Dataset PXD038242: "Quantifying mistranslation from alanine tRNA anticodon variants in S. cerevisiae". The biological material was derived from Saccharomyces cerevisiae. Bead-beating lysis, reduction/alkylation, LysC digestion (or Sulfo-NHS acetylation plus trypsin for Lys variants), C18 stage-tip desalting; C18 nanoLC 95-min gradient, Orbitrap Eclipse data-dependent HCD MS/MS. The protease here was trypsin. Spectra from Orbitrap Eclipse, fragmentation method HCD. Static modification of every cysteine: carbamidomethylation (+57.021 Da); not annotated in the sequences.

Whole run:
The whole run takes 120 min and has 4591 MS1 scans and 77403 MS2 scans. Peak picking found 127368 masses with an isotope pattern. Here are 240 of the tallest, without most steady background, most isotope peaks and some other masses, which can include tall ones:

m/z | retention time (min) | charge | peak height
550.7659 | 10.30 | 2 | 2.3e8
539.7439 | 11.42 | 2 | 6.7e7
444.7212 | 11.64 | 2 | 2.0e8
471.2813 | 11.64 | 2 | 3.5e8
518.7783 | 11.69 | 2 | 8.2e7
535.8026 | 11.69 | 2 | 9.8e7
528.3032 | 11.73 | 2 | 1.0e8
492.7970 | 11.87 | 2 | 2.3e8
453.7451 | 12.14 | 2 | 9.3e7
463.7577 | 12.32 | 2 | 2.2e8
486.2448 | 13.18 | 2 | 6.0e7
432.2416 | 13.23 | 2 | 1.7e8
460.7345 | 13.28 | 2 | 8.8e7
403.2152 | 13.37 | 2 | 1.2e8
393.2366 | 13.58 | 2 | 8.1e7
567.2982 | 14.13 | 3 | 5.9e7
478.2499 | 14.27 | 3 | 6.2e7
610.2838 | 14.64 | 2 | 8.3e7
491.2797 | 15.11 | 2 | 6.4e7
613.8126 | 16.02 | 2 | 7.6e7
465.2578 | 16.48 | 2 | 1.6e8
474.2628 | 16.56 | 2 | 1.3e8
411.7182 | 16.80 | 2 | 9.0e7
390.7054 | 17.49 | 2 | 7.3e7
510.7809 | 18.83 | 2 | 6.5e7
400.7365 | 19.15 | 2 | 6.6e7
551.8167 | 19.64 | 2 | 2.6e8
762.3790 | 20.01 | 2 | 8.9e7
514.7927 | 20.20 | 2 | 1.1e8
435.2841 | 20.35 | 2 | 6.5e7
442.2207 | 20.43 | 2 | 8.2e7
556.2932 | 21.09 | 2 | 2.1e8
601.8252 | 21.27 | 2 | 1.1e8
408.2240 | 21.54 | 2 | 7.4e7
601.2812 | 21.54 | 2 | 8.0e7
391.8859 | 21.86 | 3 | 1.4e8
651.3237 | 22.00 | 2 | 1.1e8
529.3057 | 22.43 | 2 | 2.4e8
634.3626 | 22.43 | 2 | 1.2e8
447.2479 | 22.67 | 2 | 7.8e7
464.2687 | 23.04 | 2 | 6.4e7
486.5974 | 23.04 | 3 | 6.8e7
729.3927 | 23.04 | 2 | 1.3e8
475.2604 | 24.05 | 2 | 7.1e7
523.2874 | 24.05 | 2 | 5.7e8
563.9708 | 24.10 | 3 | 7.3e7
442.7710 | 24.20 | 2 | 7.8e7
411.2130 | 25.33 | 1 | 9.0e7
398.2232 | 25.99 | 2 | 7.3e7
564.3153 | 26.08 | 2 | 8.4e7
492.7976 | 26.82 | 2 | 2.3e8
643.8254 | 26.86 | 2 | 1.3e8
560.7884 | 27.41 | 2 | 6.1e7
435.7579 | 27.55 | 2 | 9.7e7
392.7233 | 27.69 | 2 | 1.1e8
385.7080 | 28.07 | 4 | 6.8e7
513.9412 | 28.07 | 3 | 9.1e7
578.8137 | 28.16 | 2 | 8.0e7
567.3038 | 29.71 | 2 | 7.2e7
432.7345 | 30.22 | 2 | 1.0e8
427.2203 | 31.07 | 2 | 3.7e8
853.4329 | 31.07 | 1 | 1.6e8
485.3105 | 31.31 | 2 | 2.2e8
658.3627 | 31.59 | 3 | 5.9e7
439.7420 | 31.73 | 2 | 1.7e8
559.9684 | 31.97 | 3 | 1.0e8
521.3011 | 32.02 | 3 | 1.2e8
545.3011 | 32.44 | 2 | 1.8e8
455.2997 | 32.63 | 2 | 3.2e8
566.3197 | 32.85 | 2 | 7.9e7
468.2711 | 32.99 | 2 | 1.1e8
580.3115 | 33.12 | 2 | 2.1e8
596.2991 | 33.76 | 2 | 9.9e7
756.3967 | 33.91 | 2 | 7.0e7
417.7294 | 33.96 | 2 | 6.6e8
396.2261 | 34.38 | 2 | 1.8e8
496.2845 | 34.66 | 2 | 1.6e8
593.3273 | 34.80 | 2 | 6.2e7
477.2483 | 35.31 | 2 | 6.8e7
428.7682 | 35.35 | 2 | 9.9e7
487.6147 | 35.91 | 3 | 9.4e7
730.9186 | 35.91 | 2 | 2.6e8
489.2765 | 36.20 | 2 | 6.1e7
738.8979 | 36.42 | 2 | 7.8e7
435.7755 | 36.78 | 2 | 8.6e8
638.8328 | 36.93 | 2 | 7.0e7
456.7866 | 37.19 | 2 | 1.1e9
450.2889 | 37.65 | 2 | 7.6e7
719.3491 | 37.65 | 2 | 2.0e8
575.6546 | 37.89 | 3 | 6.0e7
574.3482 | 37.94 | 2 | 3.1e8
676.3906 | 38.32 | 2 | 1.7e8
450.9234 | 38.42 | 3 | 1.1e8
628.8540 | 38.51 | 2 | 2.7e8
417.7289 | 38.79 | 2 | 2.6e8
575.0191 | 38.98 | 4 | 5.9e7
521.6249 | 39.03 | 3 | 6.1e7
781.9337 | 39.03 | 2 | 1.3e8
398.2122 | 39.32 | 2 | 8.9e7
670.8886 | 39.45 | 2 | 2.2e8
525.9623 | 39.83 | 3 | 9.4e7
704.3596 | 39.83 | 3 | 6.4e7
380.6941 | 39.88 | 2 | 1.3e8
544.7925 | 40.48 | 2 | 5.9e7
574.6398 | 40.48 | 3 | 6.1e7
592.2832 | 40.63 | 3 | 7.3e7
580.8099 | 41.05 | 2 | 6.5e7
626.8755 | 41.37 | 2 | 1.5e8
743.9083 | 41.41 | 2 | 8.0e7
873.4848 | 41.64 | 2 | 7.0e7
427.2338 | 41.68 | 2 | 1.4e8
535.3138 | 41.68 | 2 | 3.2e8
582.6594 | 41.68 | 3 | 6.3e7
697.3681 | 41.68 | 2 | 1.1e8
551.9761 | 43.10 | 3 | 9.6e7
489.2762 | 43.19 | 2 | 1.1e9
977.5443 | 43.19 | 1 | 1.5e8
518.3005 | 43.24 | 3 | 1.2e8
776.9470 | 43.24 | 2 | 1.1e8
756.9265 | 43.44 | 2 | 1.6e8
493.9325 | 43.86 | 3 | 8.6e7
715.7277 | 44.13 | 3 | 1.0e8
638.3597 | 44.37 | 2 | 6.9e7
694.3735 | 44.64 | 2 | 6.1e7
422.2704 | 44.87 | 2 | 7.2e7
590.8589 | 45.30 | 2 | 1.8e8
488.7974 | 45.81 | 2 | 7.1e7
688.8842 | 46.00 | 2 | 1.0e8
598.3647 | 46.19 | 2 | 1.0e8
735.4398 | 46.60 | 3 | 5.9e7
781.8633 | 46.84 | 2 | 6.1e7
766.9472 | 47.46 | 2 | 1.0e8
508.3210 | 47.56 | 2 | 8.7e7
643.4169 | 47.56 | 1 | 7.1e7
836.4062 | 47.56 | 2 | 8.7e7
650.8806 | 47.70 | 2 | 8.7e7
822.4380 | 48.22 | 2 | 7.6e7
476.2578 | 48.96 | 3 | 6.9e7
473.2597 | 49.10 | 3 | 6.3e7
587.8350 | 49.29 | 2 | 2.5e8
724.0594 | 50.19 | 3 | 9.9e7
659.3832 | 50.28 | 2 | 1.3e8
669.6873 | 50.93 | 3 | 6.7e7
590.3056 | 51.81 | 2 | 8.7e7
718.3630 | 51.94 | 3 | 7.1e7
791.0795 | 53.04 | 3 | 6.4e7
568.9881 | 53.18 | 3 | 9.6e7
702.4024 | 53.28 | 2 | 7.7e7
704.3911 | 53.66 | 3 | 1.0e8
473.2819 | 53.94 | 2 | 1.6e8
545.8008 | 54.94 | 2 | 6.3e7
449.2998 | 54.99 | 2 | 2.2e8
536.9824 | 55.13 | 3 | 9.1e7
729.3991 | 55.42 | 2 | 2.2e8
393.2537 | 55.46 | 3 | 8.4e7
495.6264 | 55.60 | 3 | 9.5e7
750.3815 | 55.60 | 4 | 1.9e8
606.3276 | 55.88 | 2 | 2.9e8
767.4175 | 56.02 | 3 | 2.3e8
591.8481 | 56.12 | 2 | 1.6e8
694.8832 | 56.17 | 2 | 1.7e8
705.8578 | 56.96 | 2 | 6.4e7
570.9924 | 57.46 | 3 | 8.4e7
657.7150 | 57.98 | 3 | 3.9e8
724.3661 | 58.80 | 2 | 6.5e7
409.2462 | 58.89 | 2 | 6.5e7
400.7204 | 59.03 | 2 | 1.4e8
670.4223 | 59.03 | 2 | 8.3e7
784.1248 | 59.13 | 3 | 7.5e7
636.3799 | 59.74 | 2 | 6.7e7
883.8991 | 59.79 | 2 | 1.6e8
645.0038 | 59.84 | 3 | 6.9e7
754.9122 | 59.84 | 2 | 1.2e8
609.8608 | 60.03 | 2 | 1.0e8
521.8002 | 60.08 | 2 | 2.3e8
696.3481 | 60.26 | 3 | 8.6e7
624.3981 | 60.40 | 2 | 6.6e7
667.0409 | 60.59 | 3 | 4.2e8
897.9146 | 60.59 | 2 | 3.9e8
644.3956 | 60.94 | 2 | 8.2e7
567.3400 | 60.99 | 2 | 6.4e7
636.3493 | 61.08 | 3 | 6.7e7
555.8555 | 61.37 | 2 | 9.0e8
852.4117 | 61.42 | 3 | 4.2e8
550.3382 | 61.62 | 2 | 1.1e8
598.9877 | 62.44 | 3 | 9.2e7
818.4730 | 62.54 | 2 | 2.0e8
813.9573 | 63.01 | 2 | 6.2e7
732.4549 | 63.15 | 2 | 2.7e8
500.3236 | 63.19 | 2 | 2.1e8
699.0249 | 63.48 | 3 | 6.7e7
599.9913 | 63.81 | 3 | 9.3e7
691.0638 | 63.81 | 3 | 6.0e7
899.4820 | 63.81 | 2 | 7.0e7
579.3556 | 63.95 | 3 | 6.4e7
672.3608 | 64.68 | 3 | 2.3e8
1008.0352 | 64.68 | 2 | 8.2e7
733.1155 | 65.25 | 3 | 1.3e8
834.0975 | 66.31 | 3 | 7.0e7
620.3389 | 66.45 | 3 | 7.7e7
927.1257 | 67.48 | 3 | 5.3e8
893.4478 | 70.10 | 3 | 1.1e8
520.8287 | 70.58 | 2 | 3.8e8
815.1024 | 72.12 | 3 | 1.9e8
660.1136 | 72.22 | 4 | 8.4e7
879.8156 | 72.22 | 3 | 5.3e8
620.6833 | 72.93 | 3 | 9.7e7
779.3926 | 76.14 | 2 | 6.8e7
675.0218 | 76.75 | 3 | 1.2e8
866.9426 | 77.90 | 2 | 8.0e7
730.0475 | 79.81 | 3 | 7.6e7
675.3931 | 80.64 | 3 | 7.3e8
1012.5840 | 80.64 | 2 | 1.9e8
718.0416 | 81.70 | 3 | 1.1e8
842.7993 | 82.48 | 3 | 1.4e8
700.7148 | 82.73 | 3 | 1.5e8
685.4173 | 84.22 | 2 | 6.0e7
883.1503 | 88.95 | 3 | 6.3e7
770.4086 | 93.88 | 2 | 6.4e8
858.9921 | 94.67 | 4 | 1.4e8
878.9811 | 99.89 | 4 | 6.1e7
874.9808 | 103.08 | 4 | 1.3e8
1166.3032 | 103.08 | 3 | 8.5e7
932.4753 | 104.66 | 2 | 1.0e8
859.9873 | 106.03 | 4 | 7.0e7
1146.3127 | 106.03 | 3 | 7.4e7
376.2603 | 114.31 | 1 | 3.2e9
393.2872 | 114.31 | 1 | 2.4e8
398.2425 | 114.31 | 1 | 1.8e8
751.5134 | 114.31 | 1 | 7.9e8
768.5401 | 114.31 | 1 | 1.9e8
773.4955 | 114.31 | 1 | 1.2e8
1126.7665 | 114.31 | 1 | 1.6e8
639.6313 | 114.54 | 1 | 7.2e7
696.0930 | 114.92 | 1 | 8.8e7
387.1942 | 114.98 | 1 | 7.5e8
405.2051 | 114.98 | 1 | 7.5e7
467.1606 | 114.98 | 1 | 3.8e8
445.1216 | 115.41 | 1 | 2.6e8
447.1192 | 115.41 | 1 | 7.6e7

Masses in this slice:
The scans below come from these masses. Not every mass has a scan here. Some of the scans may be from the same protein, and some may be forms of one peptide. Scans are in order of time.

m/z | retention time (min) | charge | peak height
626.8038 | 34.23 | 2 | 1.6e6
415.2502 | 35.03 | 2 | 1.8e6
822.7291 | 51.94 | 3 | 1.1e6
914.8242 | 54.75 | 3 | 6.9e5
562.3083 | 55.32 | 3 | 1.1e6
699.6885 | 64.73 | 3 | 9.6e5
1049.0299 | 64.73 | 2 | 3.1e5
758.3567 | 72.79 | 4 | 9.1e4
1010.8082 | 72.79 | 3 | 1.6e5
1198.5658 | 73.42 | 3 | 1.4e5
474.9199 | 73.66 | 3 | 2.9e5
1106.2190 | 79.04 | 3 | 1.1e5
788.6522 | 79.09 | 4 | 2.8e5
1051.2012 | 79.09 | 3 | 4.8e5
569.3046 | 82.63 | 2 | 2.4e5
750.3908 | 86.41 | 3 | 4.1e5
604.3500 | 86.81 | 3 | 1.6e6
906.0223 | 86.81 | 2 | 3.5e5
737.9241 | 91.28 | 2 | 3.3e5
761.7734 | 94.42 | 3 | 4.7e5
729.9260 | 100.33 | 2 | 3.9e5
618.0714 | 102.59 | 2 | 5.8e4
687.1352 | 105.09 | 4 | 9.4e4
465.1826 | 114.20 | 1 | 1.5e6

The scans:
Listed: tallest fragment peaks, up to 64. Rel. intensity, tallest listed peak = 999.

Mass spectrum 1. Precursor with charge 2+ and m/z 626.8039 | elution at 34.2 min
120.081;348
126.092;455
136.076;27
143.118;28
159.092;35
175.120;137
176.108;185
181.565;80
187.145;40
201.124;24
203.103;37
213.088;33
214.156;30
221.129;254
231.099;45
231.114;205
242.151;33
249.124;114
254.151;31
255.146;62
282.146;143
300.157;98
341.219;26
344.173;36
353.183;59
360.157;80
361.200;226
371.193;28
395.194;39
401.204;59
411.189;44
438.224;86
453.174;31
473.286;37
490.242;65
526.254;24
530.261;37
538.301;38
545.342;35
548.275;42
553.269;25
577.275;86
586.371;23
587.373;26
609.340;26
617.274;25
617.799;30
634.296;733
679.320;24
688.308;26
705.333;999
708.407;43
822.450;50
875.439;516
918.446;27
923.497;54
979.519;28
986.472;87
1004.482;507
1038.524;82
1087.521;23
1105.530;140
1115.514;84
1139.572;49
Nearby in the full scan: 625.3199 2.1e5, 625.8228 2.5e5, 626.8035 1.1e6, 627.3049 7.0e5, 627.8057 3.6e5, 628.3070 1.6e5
Assignment: FTEK(+42.01)AGSEWR, very strong
Fragment assignments: 705.333 = y6+ | 634.296 = y5+ | 875.439 = y7+ | 1004.482 = y8+ | 126.092 = Imm-K(ac)-NH3 | 120.081 = Imm-F | 221.129 = a2+ | 361.200 = y2+ | 231.114 = b2-H2O+ | 282.146 = internal EK(+42.01)-H2O | 1105.530 = y9+ | 175.120 = y1+ | 249.124 = b2+ | 300.157 = internal EK(+42.01) | 986.472 = y8-H2O+ | 577.275 = y4+ | 438.224 = y7++ | 360.157 = b3-H2O+ | 490.242 = y3+ | 401.204 = internal TEK(+42.01) | 353.183 = internal EK(+42.01)A-H2O | 231.099 = internal TE | 548.275 = b4+ | 530.261 = b4-H2O+ | 203.103 = internal TE-CO | 344.173 = y2-NH3+ | 159.092 = Imm-W | 213.088 = internal TE-H2O | 242.151 = internal K(+42.01)A | 214.156 = internal K(+42.01)A-CO | 617.799 = precursor-H2O++ | 143.118 = Imm-K(ac) | 371.193 = internal EK(+42.01)A | 688.308 = y6-NH3+ | 553.269 = y9++ | 617.274 = y5-NH3+ | 1087.521 = y9-H2O+

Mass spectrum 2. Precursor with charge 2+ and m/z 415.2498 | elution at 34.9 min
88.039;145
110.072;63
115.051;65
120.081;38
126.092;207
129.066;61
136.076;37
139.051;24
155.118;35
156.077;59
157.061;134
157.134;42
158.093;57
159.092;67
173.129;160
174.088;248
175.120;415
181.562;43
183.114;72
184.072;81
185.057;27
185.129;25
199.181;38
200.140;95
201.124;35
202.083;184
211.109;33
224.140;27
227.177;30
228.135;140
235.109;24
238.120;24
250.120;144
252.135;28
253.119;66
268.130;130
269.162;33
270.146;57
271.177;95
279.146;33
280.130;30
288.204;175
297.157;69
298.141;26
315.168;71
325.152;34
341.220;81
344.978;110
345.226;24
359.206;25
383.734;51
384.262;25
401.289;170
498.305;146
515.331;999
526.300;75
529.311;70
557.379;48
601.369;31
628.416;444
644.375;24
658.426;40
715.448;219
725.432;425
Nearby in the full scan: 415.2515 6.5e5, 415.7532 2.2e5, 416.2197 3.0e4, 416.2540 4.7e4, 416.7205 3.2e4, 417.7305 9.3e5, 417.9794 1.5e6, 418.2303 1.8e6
Assignment: NSINLIR, very strong
Fragment assignments: 515.331 = y4+ | 628.416 = y5+ | 175.120 = y1+ | 174.088 = a2+ | 715.448 = y6+ | 202.083 = b2+ | 288.204 = y2+ | 401.289 = y3+ | 173.129 = internal SI-CO | 498.305 = y4-NH3+ | 228.135 = internal IN | 271.177 = y2-NH3+ | 200.140 = internal IN-CO | 184.072 = b2-H2O+ | 341.220 = internal INL | 183.114 = internal SI-H2O | 315.168 = b3+ | 297.157 = b3-H2O+ | 158.093 = y1-NH3+ | 199.181 = internal LI-CO | 201.124 = internal SI | 227.177 = internal LI | 185.057 = b2-NH3+ | 298.141 = b3-NH3+ | 384.262 = y3-NH3+

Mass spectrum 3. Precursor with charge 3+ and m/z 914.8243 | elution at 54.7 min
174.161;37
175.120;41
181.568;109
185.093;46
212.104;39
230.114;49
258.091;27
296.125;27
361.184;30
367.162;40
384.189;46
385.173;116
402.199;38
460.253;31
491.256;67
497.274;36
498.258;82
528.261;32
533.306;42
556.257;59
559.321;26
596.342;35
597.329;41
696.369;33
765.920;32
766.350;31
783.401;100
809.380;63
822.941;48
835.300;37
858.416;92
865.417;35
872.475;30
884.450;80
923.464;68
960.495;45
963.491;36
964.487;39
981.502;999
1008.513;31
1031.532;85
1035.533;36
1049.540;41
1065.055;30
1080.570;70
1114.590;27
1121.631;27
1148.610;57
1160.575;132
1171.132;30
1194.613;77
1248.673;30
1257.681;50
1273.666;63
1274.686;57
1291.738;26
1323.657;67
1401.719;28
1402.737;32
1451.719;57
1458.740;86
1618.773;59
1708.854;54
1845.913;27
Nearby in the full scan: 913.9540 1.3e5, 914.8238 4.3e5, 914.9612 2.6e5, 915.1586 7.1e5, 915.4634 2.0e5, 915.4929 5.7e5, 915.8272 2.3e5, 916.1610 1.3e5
Assignment: QTTALVLK(+42.01)HSK(+42.01)QENVPTSYTSGLR, strong
Fragment assignments: 981.502 = y9+ | 385.173 = b4-NH3+ | 783.401 = y7+ | 498.258 = b5-NH3+ | 884.450 = y8+ | 1194.613 = y11+ | 1080.570 = y10+ | 923.464 = y16++ | 1323.657 = y12+ | 491.256 = y9++ | 1451.719 = y13+ | 1708.854 = y15+ | 230.114 = b2+ | 822.941 = b14-H2O++ | 384.189 = b4-H2O+ | 533.306 = y5+ | 175.120 = y1+ | 597.329 = b6-NH3+ | 212.104 = b2-H2O+ | 964.487 = y9-H2O+ isotope | 402.199 = b4+ | 497.274 = b5-H2O+ | 963.491 = y9-H2O+ | 596.342 = b6-H2O+ | 696.369 = y6+ | 765.920 = b13-H2O++ | 1008.513 = y17++ | 1065.055 = y18++ | 872.475 = b15-H2O++ | 1248.673 = y22-NH3++ | 1171.132 = y20++ | 1121.631 = b10+ | 1845.913 = y16+ | 1114.590 = y19++ | 1291.738 = b11+

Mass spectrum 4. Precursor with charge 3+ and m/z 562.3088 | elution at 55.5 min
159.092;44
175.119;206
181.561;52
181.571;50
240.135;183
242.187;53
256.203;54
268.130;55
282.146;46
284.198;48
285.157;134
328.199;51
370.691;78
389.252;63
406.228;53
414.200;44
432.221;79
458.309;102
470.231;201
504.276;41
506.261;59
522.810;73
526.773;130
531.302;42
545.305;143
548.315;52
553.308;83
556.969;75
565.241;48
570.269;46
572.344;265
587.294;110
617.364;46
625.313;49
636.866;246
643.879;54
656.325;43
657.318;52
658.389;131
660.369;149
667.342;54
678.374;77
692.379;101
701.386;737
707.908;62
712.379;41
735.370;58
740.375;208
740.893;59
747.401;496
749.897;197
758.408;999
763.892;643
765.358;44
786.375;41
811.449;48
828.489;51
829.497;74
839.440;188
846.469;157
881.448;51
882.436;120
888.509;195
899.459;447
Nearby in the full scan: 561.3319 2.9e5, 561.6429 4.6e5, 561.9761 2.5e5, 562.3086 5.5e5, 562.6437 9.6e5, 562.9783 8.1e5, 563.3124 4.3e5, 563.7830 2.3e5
Assignment: GIHFDK(+42.01)VVSSDLK(+42.01)R, strong
Fragment assignments: 747.401 = y6+ | 740.375 = b6+ | 175.119 = y1+ | 839.440 = b7+ | 846.469 = y7+ | 660.369 = y5+ | 458.309 = y3+ | 370.691 = b6++ | 328.199 = y2-NH3+ | 811.449 = a7+ | 570.269 = b5+ | 712.379 = a6+

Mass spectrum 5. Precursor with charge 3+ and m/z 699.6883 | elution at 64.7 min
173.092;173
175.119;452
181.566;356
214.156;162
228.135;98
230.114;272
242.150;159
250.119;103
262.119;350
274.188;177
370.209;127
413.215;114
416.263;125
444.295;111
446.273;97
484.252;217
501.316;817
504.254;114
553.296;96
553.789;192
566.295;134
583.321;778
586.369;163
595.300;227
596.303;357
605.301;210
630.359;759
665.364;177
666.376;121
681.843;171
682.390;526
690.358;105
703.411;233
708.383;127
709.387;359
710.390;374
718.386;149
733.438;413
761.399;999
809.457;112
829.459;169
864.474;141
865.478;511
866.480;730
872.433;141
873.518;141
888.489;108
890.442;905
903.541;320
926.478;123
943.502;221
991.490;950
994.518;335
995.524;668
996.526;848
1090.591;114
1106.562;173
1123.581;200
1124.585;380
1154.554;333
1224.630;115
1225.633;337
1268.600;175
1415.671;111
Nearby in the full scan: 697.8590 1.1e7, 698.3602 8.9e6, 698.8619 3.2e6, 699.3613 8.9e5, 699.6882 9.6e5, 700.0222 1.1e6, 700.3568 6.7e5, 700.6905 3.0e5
Assignment: K(+42.01)AQNVVFNYTEMEGK(+42.01)VR, moderate; (+42.01)-KAQNVVFNYTEMEGK(+42.01)VR, very weak
Too few site-determining ions to place the modification firmly.
Fragment assignments (top candidate): 761.399 = y6+ | 991.490 = y8+ | 890.442 = y7+ | 501.316 = y4+ | 583.321 = b5+ | 630.359 = y5+ | 682.390 = b6+ | 175.119 = y1+ | 262.119 = internal FN | 1154.554 = y9+ | 595.300 = b10-H2O++ | 943.502 = b8+ | 484.252 = b4+ | 553.789 = b9++ | 665.364 = b6-NH3+ | 274.188 = y2+ | 1268.600 = y10+ | 1106.562 = b9+ | 829.459 = b7+ | 214.156 = a2+ | 242.150 = b2+ | 872.433 = y7-H2O+ | 566.295 = b5-NH3+ | 370.209 = b3+ | 926.478 = b8-NH3+ | 413.215 = internal AQNV | 444.295 = y3+ | 1415.671 = y11+ | 228.135 = internal GK(+42.01)

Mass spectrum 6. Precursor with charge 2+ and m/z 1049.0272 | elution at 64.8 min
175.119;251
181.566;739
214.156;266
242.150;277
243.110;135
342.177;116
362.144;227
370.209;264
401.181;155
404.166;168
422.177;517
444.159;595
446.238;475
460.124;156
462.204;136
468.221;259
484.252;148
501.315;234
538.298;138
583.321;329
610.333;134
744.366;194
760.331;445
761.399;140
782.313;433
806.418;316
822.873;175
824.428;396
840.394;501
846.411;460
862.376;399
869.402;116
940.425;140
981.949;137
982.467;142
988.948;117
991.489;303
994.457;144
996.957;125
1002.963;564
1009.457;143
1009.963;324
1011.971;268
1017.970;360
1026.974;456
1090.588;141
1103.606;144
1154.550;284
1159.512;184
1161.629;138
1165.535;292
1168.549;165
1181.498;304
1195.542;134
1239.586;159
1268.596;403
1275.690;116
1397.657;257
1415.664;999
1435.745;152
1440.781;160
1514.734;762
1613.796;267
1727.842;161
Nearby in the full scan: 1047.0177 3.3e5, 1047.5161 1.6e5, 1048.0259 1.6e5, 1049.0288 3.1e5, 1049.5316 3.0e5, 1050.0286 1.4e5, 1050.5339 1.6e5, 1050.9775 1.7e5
Assignment: K(+42.01)AQNVVFNYTEMEGK(+42.01)VR, strong
Fragment assignments: 1415.664 = y11+ | 1514.734 = y12+ | 1268.596 = y10+ | 583.321 = b5+ | 991.489 = y8+ | 1154.550 = y9+ | 242.150 = b2+ | 1613.796 = y13+ | 214.156 = a2+ | 370.209 = b3+ | 1397.657 = y11-H2O+ | 175.119 = y1+ | 501.315 = y4+ | 744.366 = y6-NH3+ | 1727.842 = y14+ | 484.252 = b4+ | 761.399 = y6+ | 342.177 = internal QNV

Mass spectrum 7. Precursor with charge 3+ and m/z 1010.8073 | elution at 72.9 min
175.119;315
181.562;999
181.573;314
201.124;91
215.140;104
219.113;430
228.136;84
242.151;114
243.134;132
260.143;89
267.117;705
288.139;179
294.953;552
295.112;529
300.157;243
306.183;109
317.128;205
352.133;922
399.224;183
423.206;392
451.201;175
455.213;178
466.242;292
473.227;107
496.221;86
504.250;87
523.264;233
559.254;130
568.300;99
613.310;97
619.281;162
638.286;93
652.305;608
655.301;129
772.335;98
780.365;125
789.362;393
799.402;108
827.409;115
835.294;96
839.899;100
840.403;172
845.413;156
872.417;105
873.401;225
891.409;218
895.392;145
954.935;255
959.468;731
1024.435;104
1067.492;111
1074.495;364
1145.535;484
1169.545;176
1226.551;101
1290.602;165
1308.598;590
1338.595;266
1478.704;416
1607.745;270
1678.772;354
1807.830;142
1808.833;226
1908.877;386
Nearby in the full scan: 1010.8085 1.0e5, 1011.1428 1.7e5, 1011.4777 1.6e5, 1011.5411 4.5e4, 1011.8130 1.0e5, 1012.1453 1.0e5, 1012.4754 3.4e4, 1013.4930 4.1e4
Assignment: YMGVIEGMQITEAEK(+42.01)YADK(+42.01)HGEGSFR, strong
Fragment assignments: 352.133 = b3+ | 959.468 = y8+ | 267.117 = a2+ | 652.305 = y6+ | 1308.598 = y11+ | 295.112 = b2+ | 1145.535 = y10+ | 1478.704 = y12+ | 789.362 = y7+ | 423.206 = a4+ | 1908.877 = y16+ | 1074.495 = y9+ | 1678.772 = y14+ | 175.119 = y1+ | 466.242 = y4+ | 1607.745 = y13+ | 954.935 = y16++ | 300.157 = internal EK(+42.01) | 1808.833 = y15+ isotope | 317.128 = internal GMQ | 399.224 = internal GVIE | 288.139 = internal MGV | 1169.545 = y20++ | 451.201 = b4+ | 840.403 = y14++ isotope | 1290.602 = y22++ | 1807.830 = y15+ | 243.134 = internal IE | 242.151 = internal QI | 215.140 = internal IT | 839.899 = y14++ | 772.335 = y7-NH3+

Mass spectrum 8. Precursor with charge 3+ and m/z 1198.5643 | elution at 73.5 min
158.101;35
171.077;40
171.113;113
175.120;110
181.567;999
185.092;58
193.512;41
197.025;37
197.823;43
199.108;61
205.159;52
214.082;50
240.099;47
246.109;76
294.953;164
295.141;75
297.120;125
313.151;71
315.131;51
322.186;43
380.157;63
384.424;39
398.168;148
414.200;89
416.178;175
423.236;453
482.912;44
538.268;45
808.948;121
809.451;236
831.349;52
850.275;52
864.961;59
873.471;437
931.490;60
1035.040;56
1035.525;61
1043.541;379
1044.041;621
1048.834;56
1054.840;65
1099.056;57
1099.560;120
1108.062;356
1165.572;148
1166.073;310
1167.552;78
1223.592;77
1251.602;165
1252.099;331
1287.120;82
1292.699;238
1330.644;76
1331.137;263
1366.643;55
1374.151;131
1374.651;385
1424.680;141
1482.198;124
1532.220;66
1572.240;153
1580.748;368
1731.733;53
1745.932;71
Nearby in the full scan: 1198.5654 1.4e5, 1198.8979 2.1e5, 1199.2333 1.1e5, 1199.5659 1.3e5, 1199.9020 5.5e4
Assignment: GSSTTPTNTSSAGDDEPGADEPARPLGVQFLDTFR, very strong
Fragment assignments: 1044.041 = y19++ isotope | 423.236 = y3+ | 873.471 = y15++ | 1374.651 = y26++ isotope | 1043.541 = y19++ | 1580.748 = y30++ | 1108.062 = y20++ | 1252.099 = y23++ isotope | 1166.073 = y21++ isotope | 1292.699 = y11+ | 416.178 = b5-H2O+ | 1251.602 = y23++ | 1572.240 = y30-NH3++ | 1165.572 = y21++ | 1424.680 = y27++ | 1374.151 = y26++ | 808.948 = y14++ | 1099.560 = y20-NH3++ | 171.113 = internal LG | 175.120 = y1+ | 414.200 = internal TPTN | 1287.120 = y24++ | 1330.644 = y25++ | 246.109 = internal SSA | 295.141 = internal PTN-H2O | 313.151 = internal PTN | 1745.932 = y15+ | 1532.220 = y29++ | 199.108 = internal TP | 864.961 = y15-NH3++ | 1099.056 = y20-H2O++ | 1035.040 = y19-NH3++ | 315.131 = b4-H2O+ | 214.082 = b3-H2O+ | 538.268 = y4+ | 322.186 = y2+

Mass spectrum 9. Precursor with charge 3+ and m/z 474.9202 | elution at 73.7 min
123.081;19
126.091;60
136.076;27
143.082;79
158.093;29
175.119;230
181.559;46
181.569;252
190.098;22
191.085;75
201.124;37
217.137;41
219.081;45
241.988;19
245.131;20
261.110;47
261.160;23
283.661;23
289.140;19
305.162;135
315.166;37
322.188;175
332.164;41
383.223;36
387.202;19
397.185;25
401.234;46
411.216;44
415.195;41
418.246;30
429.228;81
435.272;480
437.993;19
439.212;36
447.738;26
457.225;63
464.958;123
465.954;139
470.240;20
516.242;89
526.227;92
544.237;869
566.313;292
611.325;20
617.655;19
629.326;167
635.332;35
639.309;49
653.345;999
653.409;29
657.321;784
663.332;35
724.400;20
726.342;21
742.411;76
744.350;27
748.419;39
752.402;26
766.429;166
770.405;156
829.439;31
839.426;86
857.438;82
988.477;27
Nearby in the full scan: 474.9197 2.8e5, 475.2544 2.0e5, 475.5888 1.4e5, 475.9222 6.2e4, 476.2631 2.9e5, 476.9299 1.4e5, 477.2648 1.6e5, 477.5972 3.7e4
Assignment: EREEILSMIFR, very strong
Fragment assignments: 653.345 = y5+ | 544.237 = b4+ | 657.321 = b5+ | 435.272 = y3+ | 566.313 = y4+ | 175.119 = y1+ | 322.188 = y2+ | 629.326 = a5+ | 766.429 = y6+ | 770.405 = b6+ | 305.162 = y2-NH3+ | 526.227 = b4-H2O+ | 516.242 = a4+ | 839.426 = b7-H2O+ | 857.438 = b7+ | 742.411 = a6+ | 191.085 = internal SM-CO | 639.309 = b5-H2O+ | 219.081 = internal SM | 217.137 = internal MI-CO | 415.195 = b3+ | 332.164 = internal LSM | 748.419 = y6-H2O+ | 201.124 = internal LS | 635.332 = y5-H2O+ | 829.439 = a7+ | 418.246 = y3-NH3+ | 158.093 = y1-NH3+ | 988.477 = b8+ | 752.402 = b6-H2O+ | 397.185 = b3-H2O+ | 261.160 = internal IF | 283.661 = y4++ | 245.131 = internal MI | 387.202 = a3+

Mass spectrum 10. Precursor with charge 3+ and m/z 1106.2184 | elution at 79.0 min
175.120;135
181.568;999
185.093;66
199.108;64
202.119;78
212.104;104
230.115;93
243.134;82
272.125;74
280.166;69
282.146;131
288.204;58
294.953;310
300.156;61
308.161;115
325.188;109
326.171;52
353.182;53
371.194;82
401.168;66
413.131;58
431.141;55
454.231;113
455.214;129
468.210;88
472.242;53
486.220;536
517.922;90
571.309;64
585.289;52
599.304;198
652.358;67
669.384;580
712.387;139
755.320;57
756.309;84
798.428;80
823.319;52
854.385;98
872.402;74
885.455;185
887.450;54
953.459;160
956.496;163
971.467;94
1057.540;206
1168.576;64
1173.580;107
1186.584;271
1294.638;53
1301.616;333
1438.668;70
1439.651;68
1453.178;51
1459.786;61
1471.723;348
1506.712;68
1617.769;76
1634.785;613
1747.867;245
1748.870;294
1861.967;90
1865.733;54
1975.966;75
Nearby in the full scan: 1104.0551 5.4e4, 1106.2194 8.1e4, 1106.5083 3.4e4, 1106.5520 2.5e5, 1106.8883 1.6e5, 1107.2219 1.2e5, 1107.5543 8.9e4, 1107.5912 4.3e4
Assignment: QTLEEDGVVPTTADIIYK(+42.01)DETASEPHFLR, very strong
Fragment assignments: 1634.785 = y13+ | 669.384 = y5+ | 486.220 = internal PTTAD | 1471.723 = y12+ | 1301.616 = y11+ | 1748.870 = y14+ isotope | 1186.584 = y10+ | 1747.867 = y14+ | 1057.540 = y9+ | 599.304 = internal PTTADI | 885.455 = y7+ | 956.496 = y8+ | 953.459 = b9-H2O+ | 175.120 = y1+ | 282.146 = internal PTT-H2O | 455.214 = b4-NH3+ | 454.231 = b4-H2O+ | 325.188 = b3-H2O+ | 1173.580 = y20++ | 212.104 = b2-H2O+ | 854.385 = b8-H2O+ | 971.467 = b9+ | 230.115 = b2+ | 756.309 = b7-NH3+ | 371.194 = internal DGVV | 243.134 = internal LE | 798.428 = y6+ | 202.119 = a2+ | 1617.769 = y13-NH3+ | 1975.966 = y16+ | 272.125 = internal DGV | 872.402 = b8+ | 1438.668 = b14-H2O+ | 1506.712 = b27-NH3++ | 1439.651 = b14-NH3+ | 652.358 = y5-NH3+ | 401.168 = internal EDGV | 199.108 = internal PT | 1168.576 = y10-H2O+ | 300.156 = internal PTT | 288.204 = y2+ | 755.320 = b7-H2O+ | 431.141 = internal EEDG | 472.242 = b4+ | 585.289 = y10-NH3++ | 326.171 = b3-NH3+

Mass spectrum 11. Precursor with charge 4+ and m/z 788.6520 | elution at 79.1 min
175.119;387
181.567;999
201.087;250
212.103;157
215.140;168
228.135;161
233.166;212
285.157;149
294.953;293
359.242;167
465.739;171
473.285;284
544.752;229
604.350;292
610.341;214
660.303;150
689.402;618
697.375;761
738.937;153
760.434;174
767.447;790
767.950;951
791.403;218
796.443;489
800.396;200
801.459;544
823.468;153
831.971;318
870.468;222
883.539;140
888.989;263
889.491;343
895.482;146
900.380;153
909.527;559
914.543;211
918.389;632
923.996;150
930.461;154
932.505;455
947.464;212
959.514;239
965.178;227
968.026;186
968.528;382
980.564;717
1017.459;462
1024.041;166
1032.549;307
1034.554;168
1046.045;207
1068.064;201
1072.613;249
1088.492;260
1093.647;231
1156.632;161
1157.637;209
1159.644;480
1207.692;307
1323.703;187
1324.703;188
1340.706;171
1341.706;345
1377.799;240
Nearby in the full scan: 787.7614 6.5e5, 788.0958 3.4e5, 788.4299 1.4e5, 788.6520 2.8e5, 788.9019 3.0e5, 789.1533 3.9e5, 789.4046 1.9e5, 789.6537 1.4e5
Assignment: LTGCVEEEVAEASNEGVK(+42.01)NLALVSHGGAIR, very strong
Fragment assignments: 767.950 = y15++ isotope | 767.447 = y15++ | 697.375 = y7+ | 980.564 = y10+ | 918.389 = b8+ | 689.402 = y13++ | 909.527 = y9+ | 796.443 = y8+ | 1017.459 = b9+ | 932.505 = y18++ | 175.119 = y1+ | 968.528 = y19++ isotope | 889.491 = y17++ isotope | 831.971 = y16++ | 1032.549 = y20++ | 1207.692 = y12+ | 604.350 = y12++ | 473.285 = y5+ | 888.989 = y17++ | 1088.492 = b10+ | 201.087 = internal AE | 1377.799 = y13+ | 959.514 = y19-NH3++ | 1093.647 = y11+ | 610.341 = y6+ | 1068.064 = y21++ | 968.026 = y19++ | 215.140 = b2+ | 359.242 = y3+ | 1024.041 = y20-NH3++ | 228.135 = internal NL | 738.937 = y14++ | 900.380 = b8-H2O+ | 660.303 = b6+ | 923.996 = y18-NH3++ | 285.157 = internal K(+42.01)N

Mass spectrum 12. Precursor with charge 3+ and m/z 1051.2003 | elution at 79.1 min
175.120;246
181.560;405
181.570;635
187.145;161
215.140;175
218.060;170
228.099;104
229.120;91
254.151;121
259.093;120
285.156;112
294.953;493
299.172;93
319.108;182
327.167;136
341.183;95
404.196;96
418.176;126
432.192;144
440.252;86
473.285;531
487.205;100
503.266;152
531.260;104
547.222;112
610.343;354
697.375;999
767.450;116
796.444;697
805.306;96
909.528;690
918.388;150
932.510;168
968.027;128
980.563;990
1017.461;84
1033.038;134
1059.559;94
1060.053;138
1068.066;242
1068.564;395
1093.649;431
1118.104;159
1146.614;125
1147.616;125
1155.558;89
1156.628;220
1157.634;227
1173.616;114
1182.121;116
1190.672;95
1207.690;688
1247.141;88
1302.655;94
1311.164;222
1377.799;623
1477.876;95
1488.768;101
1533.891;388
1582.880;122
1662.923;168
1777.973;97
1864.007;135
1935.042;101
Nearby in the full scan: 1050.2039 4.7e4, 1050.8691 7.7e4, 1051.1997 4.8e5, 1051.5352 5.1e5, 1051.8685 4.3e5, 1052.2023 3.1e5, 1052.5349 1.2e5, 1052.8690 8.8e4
Same neutral mass as scan 11, at another charge and at about the same time. Recurring here: scan 11's y10+, y11+, y12+, y13+, y15++, y18++, y19++ and y21++.
Assignment: LTGCVEEEVAEASNEGVK(+42.01)NLALVSHGGAIR, very strong
Fragment assignments: 697.375 = y7+ | 980.563 = y10+ | 796.444 = y8+ | 909.528 = y9+ | 1207.690 = y12+ | 1377.799 = y13+ | 473.285 = y5+ | 1093.649 = y11+ | 1068.564 = y21++ isotope | 1533.891 = y15+ | 610.343 = y6+ | 175.120 = y1+ | 1068.066 = y21++ | 1311.164 = y25++ | 319.108 = internal TGC | 215.140 = b2+ | 218.060 = internal GC | 932.510 = y18++ | 1662.923 = y16+ | 187.145 = a2+ | 503.266 = a5+ | 918.388 = b8+ | 432.192 = b4+ | 1060.053 = y21-NH3++ isotope | 1864.007 = y18+ | 968.027 = y19++ | 418.176 = internal TGCV | 254.151 = b3-H2O+ | 259.093 = internal EE | 1182.121 = y23++ | 767.450 = y15++ | 1173.616 = y23-NH3++ | 285.156 = internal K(+42.01)N | 531.260 = b5+ | 1935.042 = y19+ | 487.205 = internal VEEE | 404.196 = a4+ | 1190.672 = y12-NH3+ | 1059.559 = y21-NH3++ | 1302.655 = y25-NH3++ | 299.172 = internal NLA | 229.120 = internal VE | 1017.461 = b9+

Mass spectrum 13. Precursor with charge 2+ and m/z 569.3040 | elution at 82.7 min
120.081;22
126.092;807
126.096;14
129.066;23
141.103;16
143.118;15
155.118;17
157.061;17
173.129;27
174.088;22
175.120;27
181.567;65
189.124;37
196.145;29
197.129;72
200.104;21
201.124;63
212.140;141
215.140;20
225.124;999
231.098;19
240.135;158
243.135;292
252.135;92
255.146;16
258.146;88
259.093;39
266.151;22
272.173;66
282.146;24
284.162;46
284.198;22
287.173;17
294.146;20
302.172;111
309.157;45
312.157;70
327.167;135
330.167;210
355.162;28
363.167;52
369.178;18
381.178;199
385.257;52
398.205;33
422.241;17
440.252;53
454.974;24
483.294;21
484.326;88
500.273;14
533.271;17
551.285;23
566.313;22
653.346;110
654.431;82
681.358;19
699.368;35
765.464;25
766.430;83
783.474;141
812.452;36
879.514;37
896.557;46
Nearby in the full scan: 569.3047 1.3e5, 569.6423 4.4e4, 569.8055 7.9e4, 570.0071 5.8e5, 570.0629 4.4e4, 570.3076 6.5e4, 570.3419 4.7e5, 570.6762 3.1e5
Against scan 9, this peptide measures about 285.15 Da lighter. Shared peaks include that scan's y1+, y4+, y5+ and y6+. Moved by the same mass: scan 9's b4+ to 259.093 (b2+ here).
Assignment: EEILSMIFR, strong
Fragment assignments: 653.346 = y5+ | 766.430 = y6+ | 259.093 = b2+ | 879.514 = y7+ | 175.120 = y1+ | 566.313 = y4+ | 120.081 = Imm-F | 231.098 = a2+

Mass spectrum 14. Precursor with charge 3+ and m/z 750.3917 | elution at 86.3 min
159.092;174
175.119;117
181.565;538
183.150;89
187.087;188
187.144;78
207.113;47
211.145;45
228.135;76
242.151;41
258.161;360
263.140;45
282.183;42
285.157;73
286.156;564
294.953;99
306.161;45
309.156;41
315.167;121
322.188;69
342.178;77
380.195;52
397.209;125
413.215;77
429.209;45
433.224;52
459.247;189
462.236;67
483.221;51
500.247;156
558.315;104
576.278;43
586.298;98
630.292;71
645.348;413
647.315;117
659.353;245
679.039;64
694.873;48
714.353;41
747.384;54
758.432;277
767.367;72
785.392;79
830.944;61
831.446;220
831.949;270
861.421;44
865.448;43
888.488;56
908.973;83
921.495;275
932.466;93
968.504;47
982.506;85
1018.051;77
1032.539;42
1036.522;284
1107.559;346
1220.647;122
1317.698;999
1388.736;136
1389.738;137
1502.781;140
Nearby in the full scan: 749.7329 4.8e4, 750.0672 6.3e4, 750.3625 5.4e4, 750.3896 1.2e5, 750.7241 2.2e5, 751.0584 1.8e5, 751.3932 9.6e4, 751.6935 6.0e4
Assignment: VWFSGK(+42.01)NAPLADYLSVHFR, very strong
Fragment assignments: 1317.698 = y11+ | 286.156 = b2+ | 645.348 = y5+ | 258.161 = a2+ | 1107.559 = y9+ | 1036.522 = y8+ | 758.432 = y6+ | 921.495 = y7+ | 659.353 = y11++ | 459.247 = y3+ | 159.092 = Imm-W | 1502.781 = y13+ | 1389.738 = y12+ isotope | 1388.736 = y12+ | 397.209 = internal PLAD | 1220.647 = y10+ | 315.167 = internal SGK(+42.01) | 175.119 = y1+ | 558.315 = y4+ | 932.466 = b8+ | 183.150 = internal PL-CO | 982.506 = y17++ | 908.973 = y16++ | 342.178 = internal GK(+42.01)N | 413.215 = internal GK(+42.01)NA | 228.135 = internal GK(+42.01) | 285.157 = internal K(+42.01)N | 322.188 = y2+ | 462.236 = internal FSGK(+42.01) | 747.384 = b6+ | 433.224 = b3+ | 694.873 = y12++ | 429.209 = internal SGK(+42.01)N | 211.145 = internal PL | 861.421 = b7+ | 865.448 = y15++ | 282.183 = internal APL

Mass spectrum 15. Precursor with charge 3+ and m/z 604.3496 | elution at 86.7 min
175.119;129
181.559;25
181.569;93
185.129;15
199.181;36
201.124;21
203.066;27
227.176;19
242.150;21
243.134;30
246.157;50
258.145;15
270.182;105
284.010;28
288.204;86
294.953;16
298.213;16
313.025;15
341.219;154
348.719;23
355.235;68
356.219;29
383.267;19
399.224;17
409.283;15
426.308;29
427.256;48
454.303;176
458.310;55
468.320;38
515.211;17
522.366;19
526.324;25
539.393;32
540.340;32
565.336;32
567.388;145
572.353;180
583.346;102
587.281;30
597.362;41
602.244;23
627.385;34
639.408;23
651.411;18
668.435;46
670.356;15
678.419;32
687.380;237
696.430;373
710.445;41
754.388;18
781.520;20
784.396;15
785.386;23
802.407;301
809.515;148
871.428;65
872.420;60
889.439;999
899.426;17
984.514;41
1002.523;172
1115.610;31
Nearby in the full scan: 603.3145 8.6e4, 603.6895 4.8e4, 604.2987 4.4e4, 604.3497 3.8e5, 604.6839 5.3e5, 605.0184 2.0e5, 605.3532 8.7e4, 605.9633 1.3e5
Assignment: VK(+42.01)ALIELLSDDNK(+42.01)IR, strong
Fragment assignments: 889.439 = y7+ | 696.430 = b6+ | 802.407 = y6+ | 687.380 = y5+ | 572.353 = y4+ | 454.303 = b4+ | 1002.523 = y8+ | 341.219 = b3+ | 809.515 = b7+ | 567.388 = b5+ | 175.119 = y1+ | 270.182 = b2+ | 288.204 = y2+ | 355.235 = internal K(+42.01)AL | 871.428 = y7-H2O+ | 872.420 = y7-NH3+ | 458.310 = y3+ | 427.256 = internal ALIE | 668.435 = a6+ | 984.514 = y8-H2O+ | 468.320 = internal K(+42.01)ALI | 199.181 = internal LI-CO | 539.393 = a5+ | 678.419 = b6-H2O+ | 1115.610 = y9+ | 243.134 = internal IE | 356.219 = internal LIE | 426.308 = a4+ | 203.066 = internal SD | 785.386 = y6-NH3+ | 348.719 = b6++ | 201.124 = internal LS | 242.150 = internal K(+42.01)A | 781.520 = a7+ | 227.176 = internal LI | 515.211 = internal DDNK(+42.01) | 298.213 = internal ALI | 784.396 = y6-H2O+ | 185.129 = internal AL | 670.356 = y5-NH3+

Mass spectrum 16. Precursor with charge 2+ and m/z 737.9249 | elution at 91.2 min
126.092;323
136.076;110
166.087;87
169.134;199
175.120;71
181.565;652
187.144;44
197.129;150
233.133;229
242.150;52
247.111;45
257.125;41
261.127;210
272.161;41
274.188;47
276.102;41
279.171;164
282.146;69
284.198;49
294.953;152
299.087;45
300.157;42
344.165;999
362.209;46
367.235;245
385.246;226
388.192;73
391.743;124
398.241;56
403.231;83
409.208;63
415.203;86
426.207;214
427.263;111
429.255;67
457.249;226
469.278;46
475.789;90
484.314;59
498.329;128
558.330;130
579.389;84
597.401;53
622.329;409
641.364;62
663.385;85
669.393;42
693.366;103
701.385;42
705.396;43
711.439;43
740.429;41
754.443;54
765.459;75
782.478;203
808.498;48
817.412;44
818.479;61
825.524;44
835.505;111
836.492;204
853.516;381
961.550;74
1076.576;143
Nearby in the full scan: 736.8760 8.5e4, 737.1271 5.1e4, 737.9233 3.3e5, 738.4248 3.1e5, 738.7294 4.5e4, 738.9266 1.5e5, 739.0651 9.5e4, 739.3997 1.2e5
Assignment: LTK(+42.01)LVNAAPVM(+15.99)LF, very strong
Fragment assignments: 344.165 = internal PVM(+15.99) | 622.329 = y5+ | 853.516 = b8+ | 126.092 = Imm-K(ac)-NH3 | 367.235 = b3-H2O+ | 385.246 = b3+ | 457.249 = internal PVM(+15.99)L | 426.207 = y3+ | 836.492 = b8-NH3+ | 782.478 = b7+ | 279.171 = y2+ | 197.129 = b2-H2O+ | 558.330 = y5-CH4SO+ | 498.329 = b4+ | 391.743 = b7++ | 427.263 = b8++ | 835.505 = b8-H2O+ | 693.366 = y6+ | 475.789 = b9++ | 166.087 = y1+ | 415.203 = internal APVM(+15.99) | 579.389 = b5-H2O+ | 765.459 = b7-NH3+ | 484.314 = internal TK(+42.01)LV | 398.241 = internal LVNA | 597.401 = b5+ | 362.209 = y3-CH4SO+ | 187.144 = a2+ | 825.524 = a8+ | 711.439 = b6+ | 257.125 = internal NAA

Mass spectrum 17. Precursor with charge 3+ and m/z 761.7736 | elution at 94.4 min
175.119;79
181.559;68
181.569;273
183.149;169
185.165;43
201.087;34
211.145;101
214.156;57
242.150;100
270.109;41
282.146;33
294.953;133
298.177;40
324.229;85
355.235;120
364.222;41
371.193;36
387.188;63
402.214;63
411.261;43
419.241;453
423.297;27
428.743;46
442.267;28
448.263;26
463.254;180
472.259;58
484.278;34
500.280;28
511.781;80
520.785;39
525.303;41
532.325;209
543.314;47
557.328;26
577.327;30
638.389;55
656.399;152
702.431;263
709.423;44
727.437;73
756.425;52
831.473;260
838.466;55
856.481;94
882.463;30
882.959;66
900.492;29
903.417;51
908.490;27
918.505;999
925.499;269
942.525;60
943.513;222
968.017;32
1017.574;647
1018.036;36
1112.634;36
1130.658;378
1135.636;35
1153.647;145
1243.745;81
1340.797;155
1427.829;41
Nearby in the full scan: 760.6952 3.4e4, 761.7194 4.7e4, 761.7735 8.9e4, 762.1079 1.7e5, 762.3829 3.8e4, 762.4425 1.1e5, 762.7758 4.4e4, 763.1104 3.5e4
Assignment: K(+42.01)ALSTLAESPILVSEK(+42.01)LPFR, weak; (+42.01)-KALSTLAESPILVSEK(+42.01)LPFR, very weak
Too few site-determining ions to place the modification firmly.
Fragment assignments (top candidate): 918.505 = y7+ | 1017.574 = y8+ | 419.241 = y3+ | 1130.658 = y9+ | 925.499 = b9-H2O+ | 702.431 = y5+ | 831.473 = y6+ | 943.513 = b9+ | 532.325 = y4+ | 463.254 = b9-H2O++ | 183.149 = internal PI-CO | 1340.797 = y11+ | 656.399 = b6+ | 1153.647 = b11+ | 355.235 = b3+ | 211.145 = internal PI | 242.150 = b2+ | 856.481 = b8+ | 324.229 = internal PIL | 1243.745 = y10+ | 511.781 = b10-H2O++ | 175.119 = y1+ | 727.437 = b7+ | 387.188 = internal SEK(+42.01) | 402.214 = y3-NH3+ | 472.259 = b9++ | 214.156 = a2+ | 638.389 = b6-H2O+ | 838.466 = b8-H2O+ | 543.314 = b5+ | 428.743 = b8++ | 709.423 = b7-H2O+ | 411.261 = internal SPIL | 364.222 = b7++ | 525.303 = b5-H2O+ | 1427.829 = y12+ | 298.177 = internal SPI | 520.785 = b10++ | 1135.636 = b11-H2O+ | 201.087 = internal AE | 577.327 = b11++ | 900.492 = y7-H2O+ | 500.280 = y8-H2O++ | 442.267 = b4+ | 423.297 = internal PILV

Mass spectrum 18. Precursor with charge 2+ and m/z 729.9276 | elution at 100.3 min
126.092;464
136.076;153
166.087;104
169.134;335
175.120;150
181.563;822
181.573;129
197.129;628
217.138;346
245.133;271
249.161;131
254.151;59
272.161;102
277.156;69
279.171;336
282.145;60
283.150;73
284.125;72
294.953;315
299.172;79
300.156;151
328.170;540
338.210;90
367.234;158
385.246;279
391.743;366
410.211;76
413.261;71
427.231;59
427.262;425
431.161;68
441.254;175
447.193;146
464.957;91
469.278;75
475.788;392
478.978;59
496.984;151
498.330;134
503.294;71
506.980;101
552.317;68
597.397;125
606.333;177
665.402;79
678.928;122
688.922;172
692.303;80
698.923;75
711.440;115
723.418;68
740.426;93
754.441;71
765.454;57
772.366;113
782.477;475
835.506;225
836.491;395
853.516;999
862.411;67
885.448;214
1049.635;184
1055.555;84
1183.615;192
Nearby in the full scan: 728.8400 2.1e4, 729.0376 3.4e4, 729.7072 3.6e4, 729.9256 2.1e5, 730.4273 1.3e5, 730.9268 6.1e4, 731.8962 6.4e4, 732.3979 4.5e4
Relative to scan 16, this peptide measures about 15.99 Da lighter. Recurring here: that scan's b6+, b7+, b7++, b8+, b8++, b9++, y1+ and y2+. Shifted by that mass: that scan's y3+ to 410.211, y5+ to 606.333.
Assignment: LTK(+42.01)LVNAAPVMLF, very strong
Fragment assignments: 853.516 = b8+ | 197.129 = b2-H2O+ | 328.170 = internal PVM | 782.477 = b7+ | 126.092 = Imm-K(ac)-NH3 | 427.262 = b8++ | 836.491 = b8-NH3+ | 475.788 = b9++ | 391.743 = b7++ | 217.138 = internal ML-CO | 279.171 = y2+ | 385.246 = b3+ | 245.133 = internal ML | 835.506 = b8-H2O+ | 1049.635 = b10+ | 606.333 = y5+ | 441.254 = internal PVML | 367.234 = b3-H2O+ | 498.330 = b4+ | 597.397 = b5+ | 711.440 = b6+ | 166.087 = y1+ | 272.161 = internal TK(+42.01) | 410.211 = y3+ | 254.151 = internal TK(+42.01)-H2O | 765.454 = b7-NH3+

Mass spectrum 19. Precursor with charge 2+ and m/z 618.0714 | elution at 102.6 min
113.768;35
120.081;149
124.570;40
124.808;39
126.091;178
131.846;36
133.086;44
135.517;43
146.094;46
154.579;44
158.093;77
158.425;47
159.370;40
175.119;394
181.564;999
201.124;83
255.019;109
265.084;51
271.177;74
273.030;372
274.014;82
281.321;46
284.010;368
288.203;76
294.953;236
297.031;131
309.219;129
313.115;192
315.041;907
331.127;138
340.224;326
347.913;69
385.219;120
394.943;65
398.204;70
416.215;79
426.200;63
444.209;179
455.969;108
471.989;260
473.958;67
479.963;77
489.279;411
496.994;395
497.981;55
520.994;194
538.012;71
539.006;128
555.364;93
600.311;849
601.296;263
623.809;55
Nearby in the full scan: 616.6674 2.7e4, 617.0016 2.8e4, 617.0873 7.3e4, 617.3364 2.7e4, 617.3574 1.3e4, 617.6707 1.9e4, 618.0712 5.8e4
Assignment: none found

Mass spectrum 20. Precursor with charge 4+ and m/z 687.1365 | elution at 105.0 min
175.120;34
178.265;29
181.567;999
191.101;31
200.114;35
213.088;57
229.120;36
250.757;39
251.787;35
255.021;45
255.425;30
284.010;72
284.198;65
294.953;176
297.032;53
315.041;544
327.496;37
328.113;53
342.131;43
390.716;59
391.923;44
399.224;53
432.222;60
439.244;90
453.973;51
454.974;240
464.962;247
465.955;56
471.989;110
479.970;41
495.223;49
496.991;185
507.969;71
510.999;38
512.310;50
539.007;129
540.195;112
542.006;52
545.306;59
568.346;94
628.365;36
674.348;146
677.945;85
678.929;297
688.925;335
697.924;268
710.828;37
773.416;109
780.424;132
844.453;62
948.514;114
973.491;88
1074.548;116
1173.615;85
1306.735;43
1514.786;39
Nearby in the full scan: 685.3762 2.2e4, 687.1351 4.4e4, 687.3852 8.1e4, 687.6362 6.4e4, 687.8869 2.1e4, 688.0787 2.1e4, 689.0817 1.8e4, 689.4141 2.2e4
Assignment: not identified

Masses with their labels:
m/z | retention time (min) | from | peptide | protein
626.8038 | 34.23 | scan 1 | FTEK(+42.01)AGSEWR | ENT3
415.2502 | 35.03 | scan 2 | NSINLIR | ENT3
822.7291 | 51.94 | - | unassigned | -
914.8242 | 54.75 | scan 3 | QTTALVLK(+42.01)HSK(+42.01)QENVPTSYTSGLR | YOR283W
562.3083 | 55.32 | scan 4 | GIHFDK(+42.01)VVSSDLK(+42.01)R | YOR283W
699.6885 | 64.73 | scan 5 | K(+42.01)AQNVVFNYTEMEGK(+42.01)VR (site uncertain) | ENT3
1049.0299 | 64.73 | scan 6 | K(+42.01)AQNVVFNYTEMEGK(+42.01)VR | ENT3
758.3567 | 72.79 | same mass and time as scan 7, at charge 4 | YMGVIEGMQITEAEK(+42.01)YADK(+42.01)HGEGSFR | YOR283W
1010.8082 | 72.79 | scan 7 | YMGVIEGMQITEAEK(+42.01)YADK(+42.01)HGEGSFR | YOR283W
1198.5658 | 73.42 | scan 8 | GSSTTPTNTSSAGDDEPGADEPARPLGVQFLDTFR | DSC2
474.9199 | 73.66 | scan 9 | EREEILSMIFR | ENT3
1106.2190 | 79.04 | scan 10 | QTLEEDGVVPTTADIIYK(+42.01)DETASEPHFLR | HMG2
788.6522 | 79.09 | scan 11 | LTGCVEEEVAEASNEGVK(+42.01)NLALVSHGGAIR | YOR283W
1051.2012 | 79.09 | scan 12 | LTGCVEEEVAEASNEGVK(+42.01)NLALVSHGGAIR | YOR283W
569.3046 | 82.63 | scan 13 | EEILSMIFR | ENT3
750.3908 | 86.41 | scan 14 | VWFSGK(+42.01)NAPLADYLSVHFR | TOH1
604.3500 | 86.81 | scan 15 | VK(+42.01)ALIELLSDDNK(+42.01)IR | ENT3
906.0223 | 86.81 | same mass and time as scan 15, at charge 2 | VK(+42.01)ALIELLSDDNK(+42.01)IR | ENT3
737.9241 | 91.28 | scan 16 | LTK(+42.01)LVNAAPVM(+15.99)LF | GRX3
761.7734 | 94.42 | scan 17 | K(+42.01)ALSTLAESPILVSEK(+42.01)LPFR (uncertain) | HMG2, if the peptide is right
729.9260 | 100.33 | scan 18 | LTK(+42.01)LVNAAPVMLF | GRX3
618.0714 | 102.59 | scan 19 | unassigned | -
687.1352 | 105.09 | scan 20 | unassigned | -
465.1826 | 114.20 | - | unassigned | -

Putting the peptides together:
- Scans 1, 2, 5, 6, 9, 13 and 15: 6 peptides of Epsin-3 (ENT3, P47160). These scans cover residues 21-37, 64-74, 76-85, 111-117 and 140-154 of its 408 residues.
- Scans 3, 4, 7, 11 and 12: 4 peptides of Broad-specificity phosphatase YOR283W (YOR283W, Q12040). These scans cover residues 62-75, 78-101, 104-129 and 142-171 of its 230 residues.